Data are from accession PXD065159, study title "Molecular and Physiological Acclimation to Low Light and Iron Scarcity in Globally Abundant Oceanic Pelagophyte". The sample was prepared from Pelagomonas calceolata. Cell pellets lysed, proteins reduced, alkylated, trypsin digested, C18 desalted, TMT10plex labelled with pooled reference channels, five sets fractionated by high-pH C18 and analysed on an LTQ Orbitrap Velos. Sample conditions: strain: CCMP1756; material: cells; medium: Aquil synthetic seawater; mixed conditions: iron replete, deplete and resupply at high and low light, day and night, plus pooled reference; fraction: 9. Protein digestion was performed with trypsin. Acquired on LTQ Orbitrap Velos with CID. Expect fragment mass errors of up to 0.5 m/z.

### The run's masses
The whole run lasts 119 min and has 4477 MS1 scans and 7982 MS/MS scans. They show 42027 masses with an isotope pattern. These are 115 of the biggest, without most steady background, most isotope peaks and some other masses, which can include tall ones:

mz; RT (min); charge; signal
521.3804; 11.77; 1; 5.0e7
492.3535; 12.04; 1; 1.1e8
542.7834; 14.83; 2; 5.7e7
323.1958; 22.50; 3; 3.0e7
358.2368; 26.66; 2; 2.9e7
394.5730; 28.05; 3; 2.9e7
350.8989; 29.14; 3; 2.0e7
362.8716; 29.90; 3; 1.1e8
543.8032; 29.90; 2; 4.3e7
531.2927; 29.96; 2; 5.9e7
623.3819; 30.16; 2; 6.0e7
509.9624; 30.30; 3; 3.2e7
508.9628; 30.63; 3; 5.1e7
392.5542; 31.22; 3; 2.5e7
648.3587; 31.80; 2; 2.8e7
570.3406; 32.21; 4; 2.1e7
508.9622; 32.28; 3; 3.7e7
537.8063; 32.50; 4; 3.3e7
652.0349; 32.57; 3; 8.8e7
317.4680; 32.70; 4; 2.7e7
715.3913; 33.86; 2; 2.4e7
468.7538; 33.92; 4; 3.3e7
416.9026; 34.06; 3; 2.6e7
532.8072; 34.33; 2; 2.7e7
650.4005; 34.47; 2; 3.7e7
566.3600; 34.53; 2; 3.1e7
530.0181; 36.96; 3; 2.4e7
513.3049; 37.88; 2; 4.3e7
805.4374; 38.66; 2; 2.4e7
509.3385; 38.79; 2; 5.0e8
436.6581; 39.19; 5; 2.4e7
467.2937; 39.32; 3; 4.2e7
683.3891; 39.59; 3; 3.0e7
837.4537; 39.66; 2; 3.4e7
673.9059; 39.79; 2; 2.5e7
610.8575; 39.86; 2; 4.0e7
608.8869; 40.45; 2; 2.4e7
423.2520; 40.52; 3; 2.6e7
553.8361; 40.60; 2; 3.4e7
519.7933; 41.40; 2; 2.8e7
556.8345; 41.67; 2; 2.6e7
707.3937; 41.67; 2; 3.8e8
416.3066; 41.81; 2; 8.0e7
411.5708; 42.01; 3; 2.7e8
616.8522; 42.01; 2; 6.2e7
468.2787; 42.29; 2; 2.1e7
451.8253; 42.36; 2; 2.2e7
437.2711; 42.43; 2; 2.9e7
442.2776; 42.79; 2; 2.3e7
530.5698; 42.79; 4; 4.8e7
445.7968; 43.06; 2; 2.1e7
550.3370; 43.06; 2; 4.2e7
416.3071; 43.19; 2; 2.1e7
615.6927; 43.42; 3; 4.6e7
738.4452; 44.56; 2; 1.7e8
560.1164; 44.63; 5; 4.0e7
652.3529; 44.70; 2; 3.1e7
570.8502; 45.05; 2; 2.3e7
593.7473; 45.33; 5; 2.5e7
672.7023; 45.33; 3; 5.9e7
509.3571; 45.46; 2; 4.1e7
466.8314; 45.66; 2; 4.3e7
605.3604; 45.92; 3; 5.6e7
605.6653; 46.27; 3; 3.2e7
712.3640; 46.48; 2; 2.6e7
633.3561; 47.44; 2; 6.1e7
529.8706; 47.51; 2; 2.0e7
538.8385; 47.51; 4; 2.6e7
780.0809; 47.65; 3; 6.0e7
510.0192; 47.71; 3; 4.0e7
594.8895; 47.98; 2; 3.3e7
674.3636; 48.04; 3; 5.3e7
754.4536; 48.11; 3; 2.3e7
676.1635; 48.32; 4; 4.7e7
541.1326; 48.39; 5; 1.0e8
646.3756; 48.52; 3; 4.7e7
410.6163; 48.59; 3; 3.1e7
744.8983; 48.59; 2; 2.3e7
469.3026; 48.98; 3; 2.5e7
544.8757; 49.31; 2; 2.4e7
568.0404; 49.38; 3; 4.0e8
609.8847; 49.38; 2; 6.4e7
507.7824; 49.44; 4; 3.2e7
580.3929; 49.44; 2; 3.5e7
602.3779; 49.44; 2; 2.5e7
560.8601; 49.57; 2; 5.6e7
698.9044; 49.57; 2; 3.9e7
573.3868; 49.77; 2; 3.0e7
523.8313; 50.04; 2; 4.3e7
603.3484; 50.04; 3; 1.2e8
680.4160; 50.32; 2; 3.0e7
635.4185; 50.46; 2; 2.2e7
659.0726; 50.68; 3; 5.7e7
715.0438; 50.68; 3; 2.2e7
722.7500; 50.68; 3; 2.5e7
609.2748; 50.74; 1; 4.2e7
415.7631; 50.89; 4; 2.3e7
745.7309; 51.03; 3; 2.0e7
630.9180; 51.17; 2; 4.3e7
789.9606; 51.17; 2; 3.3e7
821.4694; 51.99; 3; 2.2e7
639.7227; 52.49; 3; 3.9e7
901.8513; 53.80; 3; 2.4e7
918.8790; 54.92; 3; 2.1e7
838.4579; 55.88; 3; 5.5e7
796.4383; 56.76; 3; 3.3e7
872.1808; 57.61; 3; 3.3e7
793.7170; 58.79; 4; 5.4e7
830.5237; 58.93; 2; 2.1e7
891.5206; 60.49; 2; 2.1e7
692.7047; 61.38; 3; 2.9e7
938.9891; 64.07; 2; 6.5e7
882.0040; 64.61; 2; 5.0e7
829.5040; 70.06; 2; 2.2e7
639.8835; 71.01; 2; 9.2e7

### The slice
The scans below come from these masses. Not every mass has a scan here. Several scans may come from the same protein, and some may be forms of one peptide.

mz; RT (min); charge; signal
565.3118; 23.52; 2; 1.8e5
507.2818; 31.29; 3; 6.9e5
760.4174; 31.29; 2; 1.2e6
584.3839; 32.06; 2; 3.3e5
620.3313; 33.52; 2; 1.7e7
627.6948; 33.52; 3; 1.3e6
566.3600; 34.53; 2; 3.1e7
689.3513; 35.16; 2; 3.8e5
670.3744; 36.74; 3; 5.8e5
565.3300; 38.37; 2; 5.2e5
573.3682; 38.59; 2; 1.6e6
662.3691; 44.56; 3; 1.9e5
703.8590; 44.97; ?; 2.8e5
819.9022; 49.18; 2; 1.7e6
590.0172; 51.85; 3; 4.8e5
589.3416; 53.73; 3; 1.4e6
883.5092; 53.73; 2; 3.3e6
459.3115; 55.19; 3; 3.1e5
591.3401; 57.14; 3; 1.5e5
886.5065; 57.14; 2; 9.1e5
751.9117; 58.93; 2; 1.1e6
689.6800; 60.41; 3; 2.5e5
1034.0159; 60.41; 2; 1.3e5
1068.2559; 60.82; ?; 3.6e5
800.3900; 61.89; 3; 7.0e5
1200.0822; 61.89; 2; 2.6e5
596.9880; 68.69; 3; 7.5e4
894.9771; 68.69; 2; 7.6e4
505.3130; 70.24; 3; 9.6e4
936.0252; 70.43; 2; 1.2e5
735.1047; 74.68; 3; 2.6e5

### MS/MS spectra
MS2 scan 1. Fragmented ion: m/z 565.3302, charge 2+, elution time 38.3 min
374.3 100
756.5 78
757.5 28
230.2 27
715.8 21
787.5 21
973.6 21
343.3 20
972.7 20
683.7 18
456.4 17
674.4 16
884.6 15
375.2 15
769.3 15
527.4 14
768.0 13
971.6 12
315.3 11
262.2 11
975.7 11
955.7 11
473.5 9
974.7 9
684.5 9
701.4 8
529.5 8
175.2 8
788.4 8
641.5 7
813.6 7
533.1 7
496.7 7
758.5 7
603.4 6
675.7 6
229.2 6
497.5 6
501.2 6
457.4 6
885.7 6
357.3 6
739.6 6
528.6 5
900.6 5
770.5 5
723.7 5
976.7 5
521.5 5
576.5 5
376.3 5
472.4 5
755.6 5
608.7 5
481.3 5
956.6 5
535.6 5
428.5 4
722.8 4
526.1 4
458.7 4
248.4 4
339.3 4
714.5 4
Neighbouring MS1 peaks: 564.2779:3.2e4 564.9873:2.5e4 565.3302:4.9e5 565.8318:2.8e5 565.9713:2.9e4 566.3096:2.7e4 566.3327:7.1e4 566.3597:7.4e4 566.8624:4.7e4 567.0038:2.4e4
Candidates:
#1 [+229.1629]-LLANDGAAR (0.99)
From: Methyltransferase type 12 domain-containing protein (PECAL_3P01130, A0A8J2SCW4)
Fragment ions: {"y4": 374.3, "b5": 756.5, "b5 M+1": 757.5, "y8": 787.5, "b1": 343.3, "b2": 456.4, "y7": 674.4, "b7": 884.6, "y4 M+1": 375.2, "b3": 527.4, "a1": 315.3, "b8": 955.7, "y1": 175.2, "y8 M+1": 788.4, "b4": 641.5, "b6": 813.6, "y6": 603.4, "y2-NH3": 229.2, "b2 M+1": 457.4, "b7 M+1": 885.7, "y4-NH3": 357.3, "b3 M+1": 528.6, "b8 M+1": 956.6, "a2": 428.5}

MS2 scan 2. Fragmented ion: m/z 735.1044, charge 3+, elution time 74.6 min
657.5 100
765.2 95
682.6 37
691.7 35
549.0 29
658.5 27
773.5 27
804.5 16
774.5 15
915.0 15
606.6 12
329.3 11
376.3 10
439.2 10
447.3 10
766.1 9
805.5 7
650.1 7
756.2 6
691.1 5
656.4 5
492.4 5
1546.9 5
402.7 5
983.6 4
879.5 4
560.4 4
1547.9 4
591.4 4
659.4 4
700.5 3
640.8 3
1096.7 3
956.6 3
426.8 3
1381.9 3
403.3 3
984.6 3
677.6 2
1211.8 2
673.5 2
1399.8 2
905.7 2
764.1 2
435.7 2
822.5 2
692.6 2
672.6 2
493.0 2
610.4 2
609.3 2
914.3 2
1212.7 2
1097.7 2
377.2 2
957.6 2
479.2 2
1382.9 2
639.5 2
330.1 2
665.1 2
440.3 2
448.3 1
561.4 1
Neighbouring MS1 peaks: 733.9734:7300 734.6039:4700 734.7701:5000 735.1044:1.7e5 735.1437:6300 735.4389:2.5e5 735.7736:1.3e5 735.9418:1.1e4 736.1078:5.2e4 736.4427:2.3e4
Candidates:
#1 [+229.1629]-TLDLTPLIDSTFPLAK[+229.1629] (0.99)
From: Alcohol dehydrogenase-like N-terminal domain-containing protein (PCAL00307_LOCUS18004, A0A7S4EC03)
Fragment ions: {"y4": 657.5, "b12-H2O²⁺": 765.2, "b11-H2O²⁺": 691.7, "b8²⁺": 549.0, "y4 M+1": 658.5, "b5": 773.5, "y5": 804.5, "b5 M+1": 774.5, "b15²⁺": 915.0, "b9²⁺": 606.6, "y4²⁺": 329.3, "y1": 376.3, "y2": 447.3, "y5 M+1": 805.5, "b10²⁺": 650.1, "b12": 1546.9, "y5²⁺": 402.7, "b7": 983.6, "y3": 560.4, "b12 M+1": 1547.9, "b11²⁺": 700.5, "b10-H2O²⁺": 640.8, "b8": 1096.7, "b11-H2O": 1381.9, "b7 M+1": 984.6, "b9": 1211.8, "b11": 1399.8, "b13²⁺": 822.5, "b9 M+1": 1212.7, "b8 M+1": 1097.7, "y1 M+1": 377.2, "b11-H2O M+1": 1382.9, "y2 M+1": 448.3, "y3 M+1": 561.4}

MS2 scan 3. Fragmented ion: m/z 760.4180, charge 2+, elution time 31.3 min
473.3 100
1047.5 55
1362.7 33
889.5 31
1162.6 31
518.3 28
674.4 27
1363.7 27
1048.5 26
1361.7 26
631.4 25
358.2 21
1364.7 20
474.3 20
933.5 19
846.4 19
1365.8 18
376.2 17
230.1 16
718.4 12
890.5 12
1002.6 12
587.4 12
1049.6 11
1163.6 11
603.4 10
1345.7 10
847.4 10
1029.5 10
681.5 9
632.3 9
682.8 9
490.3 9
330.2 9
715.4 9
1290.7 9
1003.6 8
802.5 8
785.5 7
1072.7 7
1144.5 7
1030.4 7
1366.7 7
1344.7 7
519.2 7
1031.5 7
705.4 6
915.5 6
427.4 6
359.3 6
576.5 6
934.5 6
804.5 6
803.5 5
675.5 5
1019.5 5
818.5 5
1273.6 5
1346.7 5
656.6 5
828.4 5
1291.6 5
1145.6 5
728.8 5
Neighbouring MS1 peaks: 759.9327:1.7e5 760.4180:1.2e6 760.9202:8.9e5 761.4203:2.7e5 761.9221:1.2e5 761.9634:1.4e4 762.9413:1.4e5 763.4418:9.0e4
Candidates:
#1 [+229.1629]-QC[+57.0215]LSQSNPK[+229.1629] (0.99)
From: Bromo domain-containing protein (PECAL_1P34980, A0A8J2WSU6)
Fragment ions: {"y2": 473.3, "b7": 1047.5, "y6": 889.5, "y8": 1162.6, "b2": 518.3, "y4": 674.4, "b7 M+1": 1048.5, "b3": 631.4, "b1": 358.2, "y2 M+1": 474.3, "b6": 933.5, "b5": 846.4, "y1": 376.2, "b4": 718.4, "y6 M+1": 890.5, "y7": 1002.6, "y3": 587.4, "y8 M+1": 1163.6, "a3": 603.4, "b5 M+1": 847.4, "b7-H2O": 1029.5, "b3 M+1": 632.3, "a2": 490.3, "a1": 330.2, "y7 M+1": 1003.6, "y5": 802.5, "y5-NH3": 785.5, "b8": 1144.5, "b2 M+1": 519.2, "b6-H2O": 915.5, "b6 M+1": 934.5, "y4 M+1": 675.5, "a7": 1019.5, "a5": 818.5, "b5-H2O": 828.4}

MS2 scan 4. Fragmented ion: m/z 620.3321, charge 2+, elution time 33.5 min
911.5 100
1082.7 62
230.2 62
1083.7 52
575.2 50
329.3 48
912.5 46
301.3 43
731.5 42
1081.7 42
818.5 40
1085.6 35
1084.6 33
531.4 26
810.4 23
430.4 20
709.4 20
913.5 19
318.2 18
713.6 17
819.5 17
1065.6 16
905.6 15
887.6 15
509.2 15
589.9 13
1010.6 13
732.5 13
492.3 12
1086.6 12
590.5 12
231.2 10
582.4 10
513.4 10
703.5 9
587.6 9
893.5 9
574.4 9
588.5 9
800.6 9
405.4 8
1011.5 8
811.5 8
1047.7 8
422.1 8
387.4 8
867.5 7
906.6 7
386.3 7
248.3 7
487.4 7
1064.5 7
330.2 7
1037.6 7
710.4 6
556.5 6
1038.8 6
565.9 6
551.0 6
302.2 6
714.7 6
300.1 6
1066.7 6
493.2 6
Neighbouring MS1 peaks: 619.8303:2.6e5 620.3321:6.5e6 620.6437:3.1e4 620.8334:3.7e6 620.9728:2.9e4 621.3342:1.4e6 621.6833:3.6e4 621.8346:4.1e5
Candidates:
#1 [+229.1629]-VTTSISSC[+57.0215]R (0.99)
From: Heat shock protein 70 (PCAL00307_LOCUS15665, A0A7S4A1B9)
Fragment ions: {"y8": 911.5, "b1": 329.3, "y8 M+1": 912.5, "a1": 301.3, "b5": 731.5, "b6": 818.5, "b3": 531.4, "y7": 810.4, "b2": 430.4, "y6": 709.4, "y2-NH3": 318.2, "b5-H2O": 713.6, "b6 M+1": 819.5, "b8": 1065.6, "b7": 905.6, "b7-H2O": 887.6, "y4": 509.2, "b5 M+1": 732.5, "y4-NH3": 492.3, "a4": 590.5, "b3-H2O": 513.4, "a5": 703.5, "y8-H2O": 893.5, "b6-H2O": 800.6, "y7 M+1": 811.5, "b8-H2O": 1047.7, "y3": 422.1, "b7 M+1": 906.6, "a8": 1037.6, "y6 M+1": 710.4, "b5-H2O M+1": 714.7, "b8 M+1": 1066.7}

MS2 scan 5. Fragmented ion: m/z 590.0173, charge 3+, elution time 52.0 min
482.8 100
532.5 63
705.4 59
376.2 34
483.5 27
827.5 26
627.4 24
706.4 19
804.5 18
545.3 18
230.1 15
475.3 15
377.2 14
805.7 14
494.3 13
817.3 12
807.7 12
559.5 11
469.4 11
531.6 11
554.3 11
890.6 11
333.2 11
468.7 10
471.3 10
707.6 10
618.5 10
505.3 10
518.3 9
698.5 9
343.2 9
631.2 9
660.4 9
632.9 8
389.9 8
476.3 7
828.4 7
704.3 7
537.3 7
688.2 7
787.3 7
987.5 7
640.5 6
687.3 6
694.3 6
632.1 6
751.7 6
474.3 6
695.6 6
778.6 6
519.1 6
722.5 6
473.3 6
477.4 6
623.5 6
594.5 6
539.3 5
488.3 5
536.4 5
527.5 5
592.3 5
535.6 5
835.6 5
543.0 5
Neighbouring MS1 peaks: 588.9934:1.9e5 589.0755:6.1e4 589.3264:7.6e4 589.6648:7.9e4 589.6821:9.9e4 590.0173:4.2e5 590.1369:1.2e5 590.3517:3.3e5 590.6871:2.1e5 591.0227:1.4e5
Candidates:
#1 [+229.1629]-LQQVEHVISEK[+229.1629] (0.98)
From: cAMP-dependent protein kinase (PECAL_2P18950, A0A8J2SJQ2)
Fragment ions: {"b6²⁺": 482.8, "b7²⁺": 532.5, "y4": 705.4, "y1": 376.2, "b5": 827.5, "y4 M+1": 706.4, "y5": 804.5, "b2 or y6²⁺": 471.3, "y2": 505.3, "b4": 698.5, "b1": 343.2, "b5 M+1": 828.4, "y2-NH3": 488.3, "y3": 592.3}

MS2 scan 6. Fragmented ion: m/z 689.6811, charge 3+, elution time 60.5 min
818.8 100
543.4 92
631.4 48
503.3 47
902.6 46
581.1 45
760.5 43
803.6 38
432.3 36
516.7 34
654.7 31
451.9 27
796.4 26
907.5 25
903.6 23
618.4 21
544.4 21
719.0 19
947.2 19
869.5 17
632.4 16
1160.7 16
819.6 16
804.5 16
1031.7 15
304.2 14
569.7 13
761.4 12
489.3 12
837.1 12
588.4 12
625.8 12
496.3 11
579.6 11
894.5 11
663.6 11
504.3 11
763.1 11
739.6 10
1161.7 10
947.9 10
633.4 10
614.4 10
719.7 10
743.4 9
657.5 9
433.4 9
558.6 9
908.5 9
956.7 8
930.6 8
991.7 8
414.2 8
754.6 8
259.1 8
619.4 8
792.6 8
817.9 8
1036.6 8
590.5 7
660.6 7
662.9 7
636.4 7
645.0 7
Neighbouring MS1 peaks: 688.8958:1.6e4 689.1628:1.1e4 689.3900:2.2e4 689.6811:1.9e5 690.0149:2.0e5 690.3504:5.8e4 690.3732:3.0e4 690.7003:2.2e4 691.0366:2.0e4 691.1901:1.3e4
Candidates:
#1 [+229.1629]-EAIPYVEEFEQAQER (0.99)
From: Flavodoxin-like domain-containing protein (PECAL_5P12680, A0A8J2SZ30)
Fragment ions: {"b12²⁺": 818.8, "b3": 543.4, "y5": 631.4, "y4": 503.3, "b6": 902.6, "b8²⁺": 581.1, "y6": 760.5, "b5": 803.6, "y3": 432.3, "b7²⁺": 516.7, "b9²⁺": 654.7, "y7": 907.5, "b6 M+1": 903.6, "b3 M+1": 544.4, "b10²⁺": 719.0, "b14²⁺": 947.2, "y5 M+1": 632.4, "b8": 1160.7, "b5 M+1": 804.5, "b7": 1031.7, "y2": 304.2, "y6 M+1": 761.4, "y4 M+1": 504.3, "y12²⁺": 763.1, "b8 M+1": 1161.7, "y6-NH3": 743.4, "y3 M+1": 433.4, "y7 M+1": 908.5, "y8": 1036.6}

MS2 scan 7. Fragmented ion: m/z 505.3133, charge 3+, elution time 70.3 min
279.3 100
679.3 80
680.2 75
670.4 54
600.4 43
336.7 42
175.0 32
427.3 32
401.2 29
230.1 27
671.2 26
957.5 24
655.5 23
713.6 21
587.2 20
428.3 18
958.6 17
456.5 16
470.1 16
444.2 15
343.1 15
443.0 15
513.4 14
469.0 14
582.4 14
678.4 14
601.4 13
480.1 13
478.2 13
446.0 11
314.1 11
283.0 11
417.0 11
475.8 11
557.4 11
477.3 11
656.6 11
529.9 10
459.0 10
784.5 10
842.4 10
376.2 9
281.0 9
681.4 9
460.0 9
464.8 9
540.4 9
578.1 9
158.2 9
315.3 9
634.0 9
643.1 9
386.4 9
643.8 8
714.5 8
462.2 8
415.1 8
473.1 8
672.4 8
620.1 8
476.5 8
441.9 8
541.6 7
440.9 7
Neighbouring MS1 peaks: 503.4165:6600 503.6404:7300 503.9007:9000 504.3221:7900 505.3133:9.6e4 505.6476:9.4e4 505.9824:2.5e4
Candidates:
#1 [+229.1629]-ILGSIEDILRR (0.99)
From: Cyclic nucleotide-binding domain-containing protein (PECAL_5P09240, A0A8J2WQH1)
Fragment ions: {"y4²⁺": 279.3, "b10²⁺": 670.4, "b4": 600.4, "y5²⁺": 336.7, "y1": 175.0, "y3-NH3": 427.3, "y6²⁺": 401.2, "b7": 957.5, "b5": 713.6, "b7 M+1": 958.6, "b2": 456.5, "y3": 444.2, "b1": 343.1, "b3": 513.4, "b4-H2O": 582.4, "b4 M+1": 601.4, "y4": 557.4, "y9²⁺": 529.9, "b6": 842.4, "b5 M+1": 714.5}

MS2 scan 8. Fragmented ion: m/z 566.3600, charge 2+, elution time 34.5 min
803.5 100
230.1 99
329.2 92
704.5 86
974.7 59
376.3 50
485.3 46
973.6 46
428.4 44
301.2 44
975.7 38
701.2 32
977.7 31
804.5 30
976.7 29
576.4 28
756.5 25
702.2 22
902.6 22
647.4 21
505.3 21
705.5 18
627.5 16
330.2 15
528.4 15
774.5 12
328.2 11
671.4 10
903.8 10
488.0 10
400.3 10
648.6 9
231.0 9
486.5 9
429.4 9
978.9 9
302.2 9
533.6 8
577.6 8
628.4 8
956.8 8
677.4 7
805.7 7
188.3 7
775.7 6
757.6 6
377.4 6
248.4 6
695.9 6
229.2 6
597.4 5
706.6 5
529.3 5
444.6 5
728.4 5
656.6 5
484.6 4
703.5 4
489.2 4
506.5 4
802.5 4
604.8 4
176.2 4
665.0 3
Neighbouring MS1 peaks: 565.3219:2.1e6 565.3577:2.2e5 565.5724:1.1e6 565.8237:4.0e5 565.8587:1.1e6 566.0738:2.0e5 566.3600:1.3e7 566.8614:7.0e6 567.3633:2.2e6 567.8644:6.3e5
Candidates:
#1 [+229.1629]-VVGAAEK[+229.1629] (0.99)
From: Heat shock protein 70 (PCAL00307_LOCUS15665, A0A7S4A1B9)
Fragment ions: {"y6": 803.5, "b1": 329.2, "y5": 704.5, "y1": 376.3, "b3": 485.3, "b2": 428.4, "a1": 301.2, "y6 M+1": 804.5, "y3": 576.4, "b6": 756.5, "y4": 647.4, "y2": 505.3, "y5 M+1": 705.5, "b5": 627.5, "a2": 400.3, "y4 M+1": 648.6, "b2 M+1": 429.4, "y3 M+1": 577.6, "b5 M+1": 628.4, "b6 M+1": 757.6, "y1 M+1": 377.4, "a6": 728.4, "y2 M+1": 506.5}

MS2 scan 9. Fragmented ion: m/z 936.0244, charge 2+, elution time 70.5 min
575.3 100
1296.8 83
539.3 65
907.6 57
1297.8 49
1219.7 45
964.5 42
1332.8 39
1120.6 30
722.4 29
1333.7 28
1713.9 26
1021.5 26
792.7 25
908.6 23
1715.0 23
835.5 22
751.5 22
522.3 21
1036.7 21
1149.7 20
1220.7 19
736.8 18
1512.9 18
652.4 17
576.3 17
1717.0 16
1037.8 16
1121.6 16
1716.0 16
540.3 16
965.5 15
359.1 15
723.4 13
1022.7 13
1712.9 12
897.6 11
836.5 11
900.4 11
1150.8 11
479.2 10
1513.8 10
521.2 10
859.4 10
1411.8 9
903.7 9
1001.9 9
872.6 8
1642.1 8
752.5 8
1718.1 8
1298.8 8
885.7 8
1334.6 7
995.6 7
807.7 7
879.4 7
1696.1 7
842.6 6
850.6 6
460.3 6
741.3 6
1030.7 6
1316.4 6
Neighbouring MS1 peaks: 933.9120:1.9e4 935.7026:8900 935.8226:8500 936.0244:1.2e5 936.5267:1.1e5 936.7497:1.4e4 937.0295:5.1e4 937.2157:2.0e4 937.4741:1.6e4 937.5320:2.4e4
Candidates:
#1 [+229.1629]-ETDFLEGVVLPPGLR (0.99)
From: Peptidase S74 domain-containing protein (PECAL_4P16590, A0A8J2SK08)
Fragment ions: {"b3": 575.3, "y12": 1296.8, "y5": 539.3, "y9": 907.6, "y12 M+1": 1297.8, "b9": 1219.7, "b6": 964.5, "b10": 1332.8, "b8": 1120.6, "b4": 722.4, "b10 M+1": 1333.7, "b7": 1021.5, "y9 M+1": 908.6, "b5": 835.5, "y7": 751.5, "y5-NH3": 522.3, "y10": 1036.7, "y11": 1149.7, "b9 M+1": 1220.7, "y14": 1512.9, "y6": 652.4, "b3 M+1": 576.3, "y10 M+1": 1037.8, "b8 M+1": 1121.6, "y5 M+1": 540.3, "b6 M+1": 965.5, "b1": 359.1, "b4 M+1": 723.4, "b7 M+1": 1022.7, "b5 M+1": 836.5, "y11 M+1": 1150.8, "y14 M+1": 1513.8, "y13 or b11-H2O": 1411.8, "y7 M+1": 752.5, "a5": 807.7, "y8": 850.6, "b2": 460.3}

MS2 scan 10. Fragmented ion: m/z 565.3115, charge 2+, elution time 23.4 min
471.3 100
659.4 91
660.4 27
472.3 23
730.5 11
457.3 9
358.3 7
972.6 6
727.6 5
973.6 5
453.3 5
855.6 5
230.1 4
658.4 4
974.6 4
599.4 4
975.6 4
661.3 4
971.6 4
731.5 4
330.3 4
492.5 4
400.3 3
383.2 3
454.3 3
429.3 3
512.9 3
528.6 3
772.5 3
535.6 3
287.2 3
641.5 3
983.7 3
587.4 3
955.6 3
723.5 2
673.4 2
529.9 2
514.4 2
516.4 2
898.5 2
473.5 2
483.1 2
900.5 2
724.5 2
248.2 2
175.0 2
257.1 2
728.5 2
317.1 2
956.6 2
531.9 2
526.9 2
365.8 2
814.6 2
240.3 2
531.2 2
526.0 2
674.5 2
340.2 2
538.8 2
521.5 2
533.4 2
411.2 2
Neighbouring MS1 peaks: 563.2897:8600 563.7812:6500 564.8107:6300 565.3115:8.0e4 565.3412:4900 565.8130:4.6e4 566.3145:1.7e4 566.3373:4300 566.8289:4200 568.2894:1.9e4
Candidates:
#1 [+229.1629]-GAVSDAPAGR (0.99)
From: Uncharacterized protein (PECAL_2P13120, A0A8J2SED6)
Fragment ions: {"y5": 471.3, "b5": 659.4, "b5 M+1": 660.4, "y5 M+1": 472.3, "b6": 730.5, "b3": 457.3, "b2": 358.3, "y5-H2O": 453.3, "b6 M+1": 731.5, "a2": 330.3, "y4": 400.3, "y4-NH3": 383.2, "a3": 429.3, "y8": 772.5, "b1": 287.2, "b5-H2O": 641.5, "b9": 955.6, "y7": 673.4, "a4": 516.4, "b8": 898.5, "y1": 175.0, "b9 M+1": 956.6}

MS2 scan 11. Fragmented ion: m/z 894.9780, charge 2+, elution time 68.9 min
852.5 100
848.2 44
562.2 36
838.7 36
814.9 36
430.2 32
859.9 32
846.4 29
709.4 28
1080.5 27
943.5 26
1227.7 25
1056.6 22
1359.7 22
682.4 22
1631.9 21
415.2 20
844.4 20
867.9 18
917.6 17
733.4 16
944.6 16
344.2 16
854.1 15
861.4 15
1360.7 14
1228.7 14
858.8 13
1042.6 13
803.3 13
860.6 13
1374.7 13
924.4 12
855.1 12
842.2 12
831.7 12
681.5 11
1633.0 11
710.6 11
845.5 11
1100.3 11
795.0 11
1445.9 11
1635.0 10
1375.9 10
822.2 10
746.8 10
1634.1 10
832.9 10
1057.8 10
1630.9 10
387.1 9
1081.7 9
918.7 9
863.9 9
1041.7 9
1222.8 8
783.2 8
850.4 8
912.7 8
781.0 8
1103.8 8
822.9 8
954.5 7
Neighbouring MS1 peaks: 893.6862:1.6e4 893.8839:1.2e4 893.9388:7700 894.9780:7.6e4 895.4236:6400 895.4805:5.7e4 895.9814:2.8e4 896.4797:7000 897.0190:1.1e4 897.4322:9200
Candidates:
#1 [+229.1629]-NAFFYAISTDALAR (0.99)
From: Uncharacterized protein (PECAL_4P14770, A0A8J2ST36)
Fragment ions: {"b3": 562.2, "y4": 430.2, "y8": 846.4, "b4": 709.4, "y10": 1080.5, "b6": 943.5, "y11": 1227.7, "b7": 1056.6, "b10": 1359.7, "b2": 415.2, "a5": 844.4, "y9": 917.6, "y7": 733.4, "b6 M+1": 944.6, "b1": 344.2, "b10 M+1": 1360.7, "y11 M+1": 1228.7, "y12": 1374.7, "y12 M+1": 1375.9, "y10 M+1": 1081.7, "y9 M+1": 918.7}

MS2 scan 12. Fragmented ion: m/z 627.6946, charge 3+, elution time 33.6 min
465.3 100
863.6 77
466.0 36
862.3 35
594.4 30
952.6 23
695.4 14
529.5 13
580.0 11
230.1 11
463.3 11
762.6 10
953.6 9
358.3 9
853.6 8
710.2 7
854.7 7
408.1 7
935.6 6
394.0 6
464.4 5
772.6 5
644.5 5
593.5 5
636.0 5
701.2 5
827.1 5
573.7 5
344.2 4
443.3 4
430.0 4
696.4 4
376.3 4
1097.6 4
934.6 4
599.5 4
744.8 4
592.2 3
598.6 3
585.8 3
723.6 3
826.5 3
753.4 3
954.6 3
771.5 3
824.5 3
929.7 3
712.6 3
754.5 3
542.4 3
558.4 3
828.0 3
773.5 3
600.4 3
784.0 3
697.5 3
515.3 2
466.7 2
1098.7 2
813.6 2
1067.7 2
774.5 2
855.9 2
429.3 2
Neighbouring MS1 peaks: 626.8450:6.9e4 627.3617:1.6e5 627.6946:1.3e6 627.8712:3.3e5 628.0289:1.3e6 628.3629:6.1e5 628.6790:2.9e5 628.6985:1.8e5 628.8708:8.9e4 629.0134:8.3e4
Candidates:
#1 [+229.1629]-QK[+229.1629]VDQETMSK[+229.1629] (0.99)
From: Glucose-6-phosphate isomerase (PCAL00307_LOCUS6560, A0A6S8T688)
Fragment ions: {"b4²⁺": 465.3, "y3": 594.4, "y6": 952.6, "y4": 695.4, "b5²⁺": 529.5, "y2": 463.3, "y9²⁺": 762.6, "y6 M+1": 953.6, "b7²⁺": 644.5, "y4 M+1": 696.4, "y1": 376.3, "y5": 824.5, "b4": 929.7}

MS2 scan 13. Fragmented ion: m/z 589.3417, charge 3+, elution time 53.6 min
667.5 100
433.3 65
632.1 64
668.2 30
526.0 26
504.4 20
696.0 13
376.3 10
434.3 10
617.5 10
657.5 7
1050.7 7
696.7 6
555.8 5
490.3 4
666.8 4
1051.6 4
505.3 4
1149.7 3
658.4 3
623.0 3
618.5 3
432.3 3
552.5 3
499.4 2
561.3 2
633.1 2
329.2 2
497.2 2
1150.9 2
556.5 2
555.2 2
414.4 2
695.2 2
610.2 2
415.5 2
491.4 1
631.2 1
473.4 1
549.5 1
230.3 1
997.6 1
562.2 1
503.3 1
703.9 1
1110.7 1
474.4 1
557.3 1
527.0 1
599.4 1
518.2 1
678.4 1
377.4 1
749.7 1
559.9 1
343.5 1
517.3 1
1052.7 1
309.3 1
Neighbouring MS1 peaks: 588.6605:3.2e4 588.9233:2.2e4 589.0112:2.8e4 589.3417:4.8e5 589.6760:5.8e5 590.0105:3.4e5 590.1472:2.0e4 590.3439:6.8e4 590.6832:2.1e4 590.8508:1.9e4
Candidates:
#1 [+229.1629]-ALYTADEGVLAGK[+229.1629] (0.99)
From: Flavodoxin-like domain-containing protein (PCAL00307_LOCUS20722, A0A7S4A6I5)
Fragment ions: {"b11²⁺": 667.5, "y2": 433.3, "b10²⁺": 632.1, "b8²⁺": 526.0, "y3": 504.4, "b12²⁺": 696.0, "y1": 376.3, "y2 M+1": 434.3, "y4": 617.5, "b8": 1050.7, "b8 M+1": 1051.6, "y3 M+1": 505.3, "b9": 1149.7, "b10-H2O²⁺": 623.0, "y4 M+1": 618.5, "b9 M+1": 1150.9, "y1 M+1": 377.4}

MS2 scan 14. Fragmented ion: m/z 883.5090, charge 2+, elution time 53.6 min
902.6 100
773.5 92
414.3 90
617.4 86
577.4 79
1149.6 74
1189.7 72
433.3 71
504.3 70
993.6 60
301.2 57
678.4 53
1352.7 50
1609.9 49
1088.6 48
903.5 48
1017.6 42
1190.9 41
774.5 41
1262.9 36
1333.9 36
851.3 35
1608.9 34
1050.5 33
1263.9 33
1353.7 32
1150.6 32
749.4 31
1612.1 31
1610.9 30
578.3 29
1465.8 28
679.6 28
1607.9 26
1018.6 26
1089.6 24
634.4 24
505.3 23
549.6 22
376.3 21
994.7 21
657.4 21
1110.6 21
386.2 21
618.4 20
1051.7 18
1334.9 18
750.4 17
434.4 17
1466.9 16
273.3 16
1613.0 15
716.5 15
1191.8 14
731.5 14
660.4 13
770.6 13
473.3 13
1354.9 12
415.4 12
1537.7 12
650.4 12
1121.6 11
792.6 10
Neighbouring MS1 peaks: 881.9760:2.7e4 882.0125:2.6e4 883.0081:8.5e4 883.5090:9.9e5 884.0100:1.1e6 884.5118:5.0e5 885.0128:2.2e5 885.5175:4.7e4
The same neutral mass as scan 13, in a different charge state and at about the same time. Shared peaks include scan 13's b8, b9, y1, y2, y3 and y4.
Candidates:
#1 [+229.1629]-ALYTADEGVLAGK[+229.1629] (0.99)
From: Flavodoxin-like domain-containing protein (PCAL00307_LOCUS20722, A0A7S4A6I5)
Fragment ions: {"y7": 902.6, "y6": 773.5, "b2": 414.3, "y4": 617.4, "b3": 577.4, "b9": 1149.6, "y10": 1189.7, "y2": 433.3, "y3": 504.3, "b7": 993.6, "b1": 301.2, "b4": 678.4, "y11": 1352.7, "y9": 1088.6, "y7 M+1": 903.5, "y8": 1017.6, "y6 M+1": 774.5, "b8": 1050.5, "y11 M+1": 1353.7, "b9 M+1": 1150.6, "b5": 749.4, "b3 M+1": 578.3, "y12": 1465.8, "b4 M+1": 679.6, "y8 M+1": 1018.6, "y9 M+1": 1089.6, "y3 M+1": 505.3, "y1": 376.3, "b7 M+1": 994.7, "a2": 386.2, "y4 M+1": 618.4, "b8 M+1": 1051.7, "b5 M+1": 750.4, "y2 M+1": 434.4, "y12 M+1": 1466.9, "a1": 273.3, "y5": 716.5, "b5-H2O": 731.5, "b4-H2O": 660.4, "b2 M+1": 415.4, "a4": 650.4, "a9": 1121.6}

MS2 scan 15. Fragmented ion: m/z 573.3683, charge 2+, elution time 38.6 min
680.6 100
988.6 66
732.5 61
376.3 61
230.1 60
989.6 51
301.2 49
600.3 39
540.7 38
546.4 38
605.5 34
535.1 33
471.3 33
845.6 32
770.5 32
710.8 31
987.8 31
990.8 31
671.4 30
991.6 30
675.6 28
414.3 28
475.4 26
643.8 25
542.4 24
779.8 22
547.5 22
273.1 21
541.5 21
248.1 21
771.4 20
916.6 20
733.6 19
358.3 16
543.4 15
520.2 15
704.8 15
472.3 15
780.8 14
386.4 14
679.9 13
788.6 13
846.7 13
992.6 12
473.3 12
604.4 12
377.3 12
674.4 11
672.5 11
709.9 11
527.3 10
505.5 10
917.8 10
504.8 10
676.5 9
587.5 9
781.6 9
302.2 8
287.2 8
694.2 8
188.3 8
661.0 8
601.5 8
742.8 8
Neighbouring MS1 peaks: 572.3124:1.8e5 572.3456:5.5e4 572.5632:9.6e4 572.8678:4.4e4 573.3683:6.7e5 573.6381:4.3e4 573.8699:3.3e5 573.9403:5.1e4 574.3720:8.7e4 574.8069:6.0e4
Candidates:
#1 [+229.1629]-AIGEAVK[+229.1629] (0.99)
From: Glucose-6-phosphate isomerase (PCAL00307_LOCUS6560, A0A6S8T688)
Fragment ions: {"y5": 732.5, "y1": 376.3, "b1": 301.2, "b4": 600.3, "y3": 546.4, "b3": 471.3, "y6": 845.6, "b6": 770.5, "b5": 671.4, "y4": 675.6, "b2": 414.3, "y2": 475.4, "b6 M+1": 771.4, "y5 M+1": 733.6, "y1-H2O": 358.3, "a2": 386.4, "y6 M+1": 846.7, "y1 M+1": 377.3, "b5 M+1": 672.5, "y4 M+1": 676.5}

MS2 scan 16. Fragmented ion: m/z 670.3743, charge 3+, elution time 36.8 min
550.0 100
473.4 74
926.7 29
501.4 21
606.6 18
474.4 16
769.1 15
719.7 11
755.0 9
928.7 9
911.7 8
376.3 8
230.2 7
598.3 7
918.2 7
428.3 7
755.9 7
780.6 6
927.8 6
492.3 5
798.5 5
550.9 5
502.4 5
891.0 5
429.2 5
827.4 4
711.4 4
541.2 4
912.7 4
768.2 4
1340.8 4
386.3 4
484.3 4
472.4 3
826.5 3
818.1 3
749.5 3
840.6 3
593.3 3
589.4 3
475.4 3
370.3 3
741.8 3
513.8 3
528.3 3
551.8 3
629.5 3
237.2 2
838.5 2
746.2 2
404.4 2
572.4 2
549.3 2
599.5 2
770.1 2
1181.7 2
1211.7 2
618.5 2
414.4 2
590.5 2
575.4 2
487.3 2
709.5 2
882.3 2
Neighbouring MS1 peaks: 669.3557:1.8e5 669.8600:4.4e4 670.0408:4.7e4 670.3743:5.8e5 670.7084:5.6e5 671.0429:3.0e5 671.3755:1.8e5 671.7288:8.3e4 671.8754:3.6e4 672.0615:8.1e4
Candidates:
#1 [+229.1629]-RDPQEQDIEPVPK[+229.1629] (0.99)
From: Uncharacterized protein (PCAL00307_LOCUS15068, A0A7S4EA97)
Fragment ions: {"b7²⁺": 550.0, "y2": 473.4, "b2": 501.4, "b8²⁺": 606.6, "y2 M+1": 474.4, "b11²⁺": 769.1, "b10²⁺": 719.7, "y11²⁺": 755.0, "y6": 911.7, "y1": 376.3, "b5²⁺": 428.3, "b6²⁺": 492.3, "y5": 798.5, "b2 M+1": 502.4, "y6 M+1": 912.7, "b9": 1340.8, "b1": 386.3, "b2-NH3": 484.3, "y7²⁺": 513.8, "y2²⁺": 237.2, "b5-NH3": 838.5, "y3": 572.4, "b8": 1211.7, "b4-NH3": 709.5}

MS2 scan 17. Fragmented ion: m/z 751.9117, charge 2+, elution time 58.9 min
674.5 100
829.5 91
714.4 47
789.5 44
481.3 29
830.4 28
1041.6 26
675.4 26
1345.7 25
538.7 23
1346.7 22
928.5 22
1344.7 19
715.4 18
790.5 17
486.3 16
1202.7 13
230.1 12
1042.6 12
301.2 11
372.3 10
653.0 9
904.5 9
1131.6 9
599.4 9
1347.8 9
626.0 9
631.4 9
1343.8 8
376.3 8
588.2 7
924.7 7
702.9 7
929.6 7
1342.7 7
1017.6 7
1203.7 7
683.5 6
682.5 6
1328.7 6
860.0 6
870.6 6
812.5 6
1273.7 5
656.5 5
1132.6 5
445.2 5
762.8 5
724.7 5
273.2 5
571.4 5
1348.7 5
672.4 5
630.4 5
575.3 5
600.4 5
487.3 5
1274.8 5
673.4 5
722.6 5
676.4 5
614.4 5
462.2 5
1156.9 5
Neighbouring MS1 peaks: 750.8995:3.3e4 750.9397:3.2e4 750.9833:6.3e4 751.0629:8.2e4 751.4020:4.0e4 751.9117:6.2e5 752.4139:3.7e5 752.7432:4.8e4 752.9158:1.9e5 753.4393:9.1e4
Candidates:
#1 [+229.1629]-AANLDDVLWTR (0.99)
From: Centrosomal protein CEP104 N-terminal domain-containing protein (PECAL_6P09340, A0A8J2SXI5)
Fragment ions: {"y5": 674.5, "b6": 829.5, "b5": 714.4, "y6": 789.5, "b6 M+1": 830.4, "b8": 1041.6, "y5 M+1": 675.4, "b7": 928.5, "b5 M+1": 715.4, "y6 M+1": 790.5, "b3": 486.3, "y10": 1202.7, "b8 M+1": 1042.6, "b1": 301.2, "b2": 372.3, "y7": 904.5, "y9": 1131.6, "b4": 599.4, "b7 M+1": 929.6, "y8": 1017.6, "y10 M+1": 1203.7, "b10": 1328.7, "b6-NH3": 812.5, "y5-H2O": 656.5, "y9 M+1": 1132.6, "y3-NH3": 445.2, "a1": 273.2, "a4": 571.4, "y4": 575.3, "b4 M+1": 600.4, "b3 M+1": 487.3, "y3": 462.2}

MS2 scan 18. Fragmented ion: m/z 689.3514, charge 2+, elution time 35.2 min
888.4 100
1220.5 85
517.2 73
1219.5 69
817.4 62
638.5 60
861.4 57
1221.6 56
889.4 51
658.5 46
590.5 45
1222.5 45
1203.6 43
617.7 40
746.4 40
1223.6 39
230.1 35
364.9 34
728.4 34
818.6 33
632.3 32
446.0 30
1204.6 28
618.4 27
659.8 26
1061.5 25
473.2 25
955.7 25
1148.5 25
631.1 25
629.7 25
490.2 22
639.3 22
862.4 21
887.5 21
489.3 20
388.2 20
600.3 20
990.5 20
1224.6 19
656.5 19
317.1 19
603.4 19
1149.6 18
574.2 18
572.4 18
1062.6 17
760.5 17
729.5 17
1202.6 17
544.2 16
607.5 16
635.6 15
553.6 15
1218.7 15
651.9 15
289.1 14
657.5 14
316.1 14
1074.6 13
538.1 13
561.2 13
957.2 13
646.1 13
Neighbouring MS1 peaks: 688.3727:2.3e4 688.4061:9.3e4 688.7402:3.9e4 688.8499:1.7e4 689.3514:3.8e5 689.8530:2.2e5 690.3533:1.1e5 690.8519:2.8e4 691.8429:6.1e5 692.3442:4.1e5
Candidates:
#1 [+229.1629]-SAETQAAWER (0.99)
From: PUB domain-containing protein (PCAL00307_LOCUS8700, A0A7S3ZT94)
Fragment ions: {"b7": 888.4, "b3": 517.2, "b6": 817.4, "y7": 861.4, "b7 M+1": 889.4, "b9": 1203.6, "b5": 746.4, "b5-H2O": 728.4, "y5": 632.3, "b9 M+1": 1204.6, "b4": 618.4, "y9": 1061.5, "y3-NH3": 473.2, "y3": 490.2, "y7 M+1": 862.4, "a3": 489.3, "b2": 388.2, "b4-H2O": 600.3, "y8": 990.5, "b1": 317.1, "y9 M+1": 1062.6, "b5-H2O M+1": 729.5, "b8": 1074.6, "y4": 561.2}

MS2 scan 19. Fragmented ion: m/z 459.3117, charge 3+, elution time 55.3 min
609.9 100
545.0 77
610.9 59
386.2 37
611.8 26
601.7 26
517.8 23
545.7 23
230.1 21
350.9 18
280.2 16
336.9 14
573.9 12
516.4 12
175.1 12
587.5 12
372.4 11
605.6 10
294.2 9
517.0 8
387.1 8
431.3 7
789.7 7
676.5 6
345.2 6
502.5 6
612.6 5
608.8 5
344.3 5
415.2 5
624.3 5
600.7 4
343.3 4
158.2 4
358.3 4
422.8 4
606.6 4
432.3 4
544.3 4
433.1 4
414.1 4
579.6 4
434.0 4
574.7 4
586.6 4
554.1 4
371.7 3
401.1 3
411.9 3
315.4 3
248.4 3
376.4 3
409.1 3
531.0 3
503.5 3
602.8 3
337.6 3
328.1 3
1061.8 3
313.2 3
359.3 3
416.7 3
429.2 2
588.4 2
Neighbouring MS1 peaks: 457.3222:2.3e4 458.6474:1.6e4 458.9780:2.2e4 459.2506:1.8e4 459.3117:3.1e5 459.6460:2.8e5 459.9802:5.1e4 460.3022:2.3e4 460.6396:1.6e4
Candidates:
#1 [+229.1629]-K[+229.1629]LAFLGLR (0.99)
From: Lysine--tRNA ligase (PECAL_2P01390, A0A8J2SBB3)
Fragment ions: {"b6²⁺": 545.0, "b3²⁺": 386.2, "b7²⁺": 601.7, "y4²⁺": 230.1, "b2²⁺": 350.9, "b5²⁺": 516.4, "y1": 175.1, "b1": 587.5, "y5": 605.6, "b1²⁺": 294.2, "y7": 789.7, "y6": 676.5, "y3": 345.2, "y5 M+1": 606.6, "b1 M+1": 588.4}

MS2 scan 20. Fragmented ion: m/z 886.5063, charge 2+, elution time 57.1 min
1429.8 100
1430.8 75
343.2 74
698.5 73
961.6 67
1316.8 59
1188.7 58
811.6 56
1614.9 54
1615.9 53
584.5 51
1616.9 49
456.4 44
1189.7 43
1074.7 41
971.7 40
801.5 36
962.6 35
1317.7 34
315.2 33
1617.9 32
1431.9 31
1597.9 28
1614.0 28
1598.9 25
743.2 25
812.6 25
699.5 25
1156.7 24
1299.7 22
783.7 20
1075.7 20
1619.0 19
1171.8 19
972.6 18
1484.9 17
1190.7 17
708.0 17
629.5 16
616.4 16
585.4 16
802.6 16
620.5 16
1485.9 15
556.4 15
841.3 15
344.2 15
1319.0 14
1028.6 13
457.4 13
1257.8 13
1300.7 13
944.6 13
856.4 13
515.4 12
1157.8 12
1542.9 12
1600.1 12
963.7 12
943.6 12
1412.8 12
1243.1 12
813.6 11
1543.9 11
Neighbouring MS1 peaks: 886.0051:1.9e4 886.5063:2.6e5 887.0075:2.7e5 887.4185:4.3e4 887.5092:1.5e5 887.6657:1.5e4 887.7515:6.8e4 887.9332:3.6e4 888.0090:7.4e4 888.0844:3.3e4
Candidates:
#1 [+229.1629]-ILQNLC[+57.0215]GQTNIIR (0.99)
From: non-specific serine/threonine protein kinase (PECAL_3P23730, A0A8J2SK69)
Fragment ions: {"y12": 1429.8, "y12 M+1": 1430.8, "b1": 343.2, "b4": 698.5, "y8": 961.6, "y11": 1316.8, "y10": 1188.7, "b5": 811.6, "b3": 584.5, "b2": 456.4, "y10 M+1": 1189.7, "y9": 1074.7, "b6": 971.7, "y7": 801.5, "y8 M+1": 962.6, "y11 M+1": 1317.7, "a1": 315.2, "b12": 1597.9, "b12 M+1": 1598.9, "b5 M+1": 812.6, "b4 M+1": 699.5, "b8": 1156.7, "y11-NH3": 1299.7, "a5": 783.7, "y9 M+1": 1075.7, "b6 M+1": 972.6, "b11": 1484.9, "y5": 616.4, "b3 M+1": 585.4, "y7 M+1": 802.6, "b11 M+1": 1485.9, "a3": 556.4, "b7": 1028.6, "b2 M+1": 457.4, "b9": 1257.8, "y11-NH3 M+1": 1300.7, "y4": 515.4, "b8 M+1": 1157.8, "a6 or y8-H2O": 943.6, "y12-NH3": 1412.8}

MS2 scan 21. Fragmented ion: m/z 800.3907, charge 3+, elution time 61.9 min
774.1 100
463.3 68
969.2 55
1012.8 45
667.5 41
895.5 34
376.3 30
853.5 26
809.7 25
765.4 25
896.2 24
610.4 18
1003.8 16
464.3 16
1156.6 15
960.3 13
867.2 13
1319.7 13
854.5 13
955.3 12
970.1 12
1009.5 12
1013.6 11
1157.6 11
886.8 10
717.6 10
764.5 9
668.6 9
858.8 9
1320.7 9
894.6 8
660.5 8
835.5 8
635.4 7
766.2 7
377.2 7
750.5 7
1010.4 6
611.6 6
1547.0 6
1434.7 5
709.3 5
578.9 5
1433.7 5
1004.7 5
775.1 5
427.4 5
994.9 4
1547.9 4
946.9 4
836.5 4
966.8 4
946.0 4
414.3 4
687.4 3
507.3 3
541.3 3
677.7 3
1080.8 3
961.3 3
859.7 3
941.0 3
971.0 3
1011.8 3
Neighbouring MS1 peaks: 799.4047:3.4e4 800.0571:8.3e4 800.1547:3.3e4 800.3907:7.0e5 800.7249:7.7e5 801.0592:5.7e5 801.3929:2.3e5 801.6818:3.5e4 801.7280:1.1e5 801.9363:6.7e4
Candidates:
#1 [+229.1629]-YNQDGSDFYNLADGFSK[+229.1629] (0.99)
From: Bromo domain-containing protein (PECAL_1P34980, A0A8J2WSU6)
Fragment ions: {"b11²⁺": 774.1, "y2": 463.3, "b15²⁺": 969.2, "b16²⁺": 1012.8, "y4": 667.5, "b14²⁺": 895.5, "y1": 376.3, "y6": 853.5, "b12²⁺": 809.7, "y3": 610.4, "y16²⁺ or b16-H2O²⁺": 1003.8, "y2 M+1": 464.3, "b8": 1156.6, "b13²⁺": 867.2, "b9": 1319.7, "y6 M+1": 854.5, "b7": 1009.5, "b8 M+1": 1157.6, "b10²⁺": 717.6, "y5-H2O": 764.5, "y4 M+1": 668.6, "b9 M+1": 1320.7, "b6": 894.6, "b9²⁺": 660.5, "y6-H2O": 835.5, "b3": 635.4, "y1 M+1": 377.2, "b4": 750.5, "b7 M+1": 1010.4, "y3 M+1": 611.6, "b10 M+1": 1434.7, "b8²⁺": 578.9, "b10": 1433.7, "y6²⁺": 427.4, "y15²⁺": 946.9, "b2": 507.3}

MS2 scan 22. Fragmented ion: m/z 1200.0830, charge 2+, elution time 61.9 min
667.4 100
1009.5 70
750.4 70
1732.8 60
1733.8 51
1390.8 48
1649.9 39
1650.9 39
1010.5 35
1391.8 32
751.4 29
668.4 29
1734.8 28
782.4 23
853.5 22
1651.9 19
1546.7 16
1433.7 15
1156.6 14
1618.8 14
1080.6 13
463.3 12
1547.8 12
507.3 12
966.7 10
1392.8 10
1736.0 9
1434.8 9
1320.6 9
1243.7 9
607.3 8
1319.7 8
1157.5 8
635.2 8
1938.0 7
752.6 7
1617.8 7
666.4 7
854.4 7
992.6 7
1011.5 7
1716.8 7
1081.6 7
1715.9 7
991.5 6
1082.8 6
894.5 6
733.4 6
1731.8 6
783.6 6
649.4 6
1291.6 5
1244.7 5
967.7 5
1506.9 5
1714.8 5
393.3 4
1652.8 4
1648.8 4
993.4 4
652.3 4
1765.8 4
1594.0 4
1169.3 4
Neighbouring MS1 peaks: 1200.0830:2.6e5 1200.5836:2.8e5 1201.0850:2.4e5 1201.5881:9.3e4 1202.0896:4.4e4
Same neutral mass as scan 21, at another charge and at about the same time. Recurring here: that scan's b6, b7, b8, b9, b10, y2, y4 and y6.
Candidates:
#1 [+229.1629]-YNQDGSDFYNLADGFSK[+229.1629] (0.99)
From: Bromo domain-containing protein (PECAL_1P34980, A0A8J2WSU6)
Fragment ions: {"y4": 667.4, "b7": 1009.5, "b4": 750.4, "b13": 1732.8, "b13 M+1": 1733.8, "y10": 1390.8, "y13": 1649.9, "y13 M+1": 1650.9, "b7 M+1": 1010.5, "y10 M+1": 1391.8, "b4 M+1": 751.4, "y4 M+1": 668.4, "y5": 782.4, "y6": 853.5, "b11": 1546.7, "b10": 1433.7, "b8": 1156.6, "y8": 1080.6, "y2": 463.3, "b11 M+1": 1547.8, "b2": 507.3, "y7": 966.7, "b10 M+1": 1434.8, "y9": 1243.7, "a3": 607.3, "b9": 1319.7, "b8 M+1": 1157.5, "b3": 635.2, "b12": 1617.8, "y6 M+1": 854.4, "b7-NH3": 992.6, "b13-NH3 M+1": 1716.8, "y8 M+1": 1081.6, "b13-NH3": 1715.9, "b7-H2O": 991.5, "b6": 894.5, "b4-NH3": 733.4, "y5 M+1": 783.6, "y4-H2O": 649.4, "a9": 1291.6, "y9 M+1": 1244.7, "y7 M+1": 967.7, "b13-H2O": 1714.8, "b1": 393.3, "b7-NH3 M+1": 993.4}

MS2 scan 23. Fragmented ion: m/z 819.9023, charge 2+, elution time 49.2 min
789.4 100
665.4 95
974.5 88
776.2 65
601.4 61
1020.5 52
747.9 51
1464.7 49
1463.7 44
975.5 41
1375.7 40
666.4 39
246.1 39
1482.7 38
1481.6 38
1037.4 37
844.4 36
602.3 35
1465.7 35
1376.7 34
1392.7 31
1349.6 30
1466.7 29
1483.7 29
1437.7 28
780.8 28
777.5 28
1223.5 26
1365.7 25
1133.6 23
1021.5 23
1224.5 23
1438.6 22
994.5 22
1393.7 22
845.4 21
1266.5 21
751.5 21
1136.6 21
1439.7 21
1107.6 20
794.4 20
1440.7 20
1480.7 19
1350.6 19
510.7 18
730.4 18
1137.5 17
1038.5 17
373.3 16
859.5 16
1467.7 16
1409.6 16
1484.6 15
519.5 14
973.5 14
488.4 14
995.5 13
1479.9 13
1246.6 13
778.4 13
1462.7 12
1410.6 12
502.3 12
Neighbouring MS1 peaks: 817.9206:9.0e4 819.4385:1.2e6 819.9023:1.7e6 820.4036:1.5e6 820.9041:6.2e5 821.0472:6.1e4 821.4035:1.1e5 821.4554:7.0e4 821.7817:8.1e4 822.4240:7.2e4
Candidates:
#1 [+229.1629]-WGEQEDYEVVR (0.99)
From: non-specific serine/threonine protein kinase (PECAL_3P23730, A0A8J2SK69)
Fragment ions: {"y5": 665.4, "b6": 974.5, "y8-NH3": 1020.5, "b10": 1464.7, "b6 M+1": 975.5, "y5 M+1": 666.4, "y8": 1037.4, "b10 M+1": 1465.7, "y10": 1223.5, "b9": 1365.7, "y8-NH3 M+1": 1021.5, "y10 M+1": 1224.5, "b8": 1266.5, "b4": 730.4, "b7": 1137.5, "y8 M+1": 1038.5, "y3": 373.3, "b5": 859.5, "y8²⁺": 519.5, "y4": 502.3}

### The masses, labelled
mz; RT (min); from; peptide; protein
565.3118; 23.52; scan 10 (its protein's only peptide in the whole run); [+229.1629]-GAVSDAPAGR; Uncharacterized protein (A0A8J2SED6) (rests on one peptide)
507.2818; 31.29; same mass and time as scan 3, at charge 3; [+229.1629]-QC[+57.0215]LSQSNPK[+229.1629]; Bromo domain-containing protein (A0A8J2WSU6)
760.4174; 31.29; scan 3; [+229.1629]-QC[+57.0215]LSQSNPK[+229.1629]; Bromo domain-containing protein (A0A8J2WSU6)
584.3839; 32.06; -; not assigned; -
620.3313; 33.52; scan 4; [+229.1629]-VTTSISSC[+57.0215]R; Heat shock protein 70 (A0A7S4A1B9)
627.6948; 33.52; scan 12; [+229.1629]-QK[+229.1629]VDQETMSK[+229.1629]; Glucose-6-phosphate isomerase (A0A6S8T688)
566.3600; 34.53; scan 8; [+229.1629]-VVGAAEK[+229.1629]; Heat shock protein 70 (A0A7S4A1B9)
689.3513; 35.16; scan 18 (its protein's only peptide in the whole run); [+229.1629]-SAETQAAWER; PUB domain-containing protein (A0A7S3ZT94) (rests on one peptide)
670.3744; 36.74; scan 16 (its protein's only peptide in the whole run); [+229.1629]-RDPQEQDIEPVPK[+229.1629]; Uncharacterized protein (A0A7S4EA97) (rests on one peptide)
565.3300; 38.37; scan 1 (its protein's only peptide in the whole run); [+229.1629]-LLANDGAAR; Methyltransferase type 12 domain-containing protein (A0A8J2SCW4) (rests on one peptide)
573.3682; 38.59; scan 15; [+229.1629]-AIGEAVK[+229.1629]; Glucose-6-phosphate isomerase (A0A6S8T688)
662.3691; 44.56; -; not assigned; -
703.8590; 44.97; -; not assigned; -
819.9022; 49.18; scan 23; [+229.1629]-WGEQEDYEVVR; non-specific serine/threonine protein kinase (A0A8J2SK69)
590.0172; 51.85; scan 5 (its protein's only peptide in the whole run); [+229.1629]-LQQVEHVISEK[+229.1629]; cAMP-dependent protein kinase (A0A8J2SJQ2) (rests on one peptide)
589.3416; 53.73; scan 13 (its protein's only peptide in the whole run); [+229.1629]-ALYTADEGVLAGK[+229.1629]; Flavodoxin-like domain-containing protein (A0A7S4A6I5) (rests on one peptide)
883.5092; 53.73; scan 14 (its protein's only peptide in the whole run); [+229.1629]-ALYTADEGVLAGK[+229.1629]; Flavodoxin-like domain-containing protein (A0A7S4A6I5) (rests on one peptide)
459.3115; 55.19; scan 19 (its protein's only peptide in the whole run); [+229.1629]-K[+229.1629]LAFLGLR; Lysine--tRNA ligase (A0A8J2SBB3) (rests on one peptide)
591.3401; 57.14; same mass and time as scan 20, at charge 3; [+229.1629]-ILQNLC[+57.0215]GQTNIIR; non-specific serine/threonine protein kinase (A0A8J2SK69)
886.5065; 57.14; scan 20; [+229.1629]-ILQNLC[+57.0215]GQTNIIR; non-specific serine/threonine protein kinase (A0A8J2SK69)
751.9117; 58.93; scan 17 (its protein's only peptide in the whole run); [+229.1629]-AANLDDVLWTR; Centrosomal protein CEP104 N-terminal domain-containing protein (A0A8J2SXI5) (rests on one peptide)
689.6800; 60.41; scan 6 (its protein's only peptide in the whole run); [+229.1629]-EAIPYVEEFEQAQER; Flavodoxin-like domain-containing protein (A0A8J2SZ30) (rests on one peptide)
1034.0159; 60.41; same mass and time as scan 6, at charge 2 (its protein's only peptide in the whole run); [+229.1629]-EAIPYVEEFEQAQER; Flavodoxin-like domain-containing protein (A0A8J2SZ30) (rests on one peptide)
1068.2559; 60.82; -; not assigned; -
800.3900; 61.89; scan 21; [+229.1629]-YNQDGSDFYNLADGFSK[+229.1629]; Bromo domain-containing protein (A0A8J2WSU6)
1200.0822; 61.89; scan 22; [+229.1629]-YNQDGSDFYNLADGFSK[+229.1629]; Bromo domain-containing protein (A0A8J2WSU6)
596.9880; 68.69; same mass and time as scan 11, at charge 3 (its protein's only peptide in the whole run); [+229.1629]-NAFFYAISTDALAR; Uncharacterized protein (A0A8J2ST36) (rests on one peptide)
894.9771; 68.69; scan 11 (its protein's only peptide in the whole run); [+229.1629]-NAFFYAISTDALAR; Uncharacterized protein (A0A8J2ST36) (rests on one peptide)
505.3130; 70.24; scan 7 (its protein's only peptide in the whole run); [+229.1629]-ILGSIEDILRR; Cyclic nucleotide-binding domain-containing protein (A0A8J2WQH1) (rests on one peptide)
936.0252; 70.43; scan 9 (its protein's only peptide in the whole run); [+229.1629]-ETDFLEGVVLPPGLR; Peptidase S74 domain-containing protein (A0A8J2SK08) (rests on one peptide)
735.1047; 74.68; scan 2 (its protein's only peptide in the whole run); [+229.1629]-TLDLTPLIDSTFPLAK[+229.1629]; Alcohol dehydrogenase-like N-terminal domain-containing protein (A0A7S4EC03) (rests on one peptide)

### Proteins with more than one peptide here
- Scans 3, 21 and 22: 2 peptides of Bromo domain-containing protein (PECAL_1P34980, A0A8J2WSU6). These scans cover residues 82-98 and 188-196 of its 213 residues.
- Scans 4 and 8: 2 peptides of Heat shock protein 70 (PCAL00307_LOCUS15665, A0A7S4A1B9). These scans cover residues 181-187 and 479-487 of its 518 residues.
- Scans 12 and 15: 2 peptides of Glucose-6-phosphate isomerase (PCAL00307_LOCUS6560, A0A6S8T688). These scans cover residues 15-21 and 133-142 of its 619 residues.
- Scans 20 and 23: 2 peptides of non-specific serine/threonine protein kinase (PECAL_3P23730, A0A8J2SK69). These scans cover residues 32-42 and 83-95 of its 359 residues.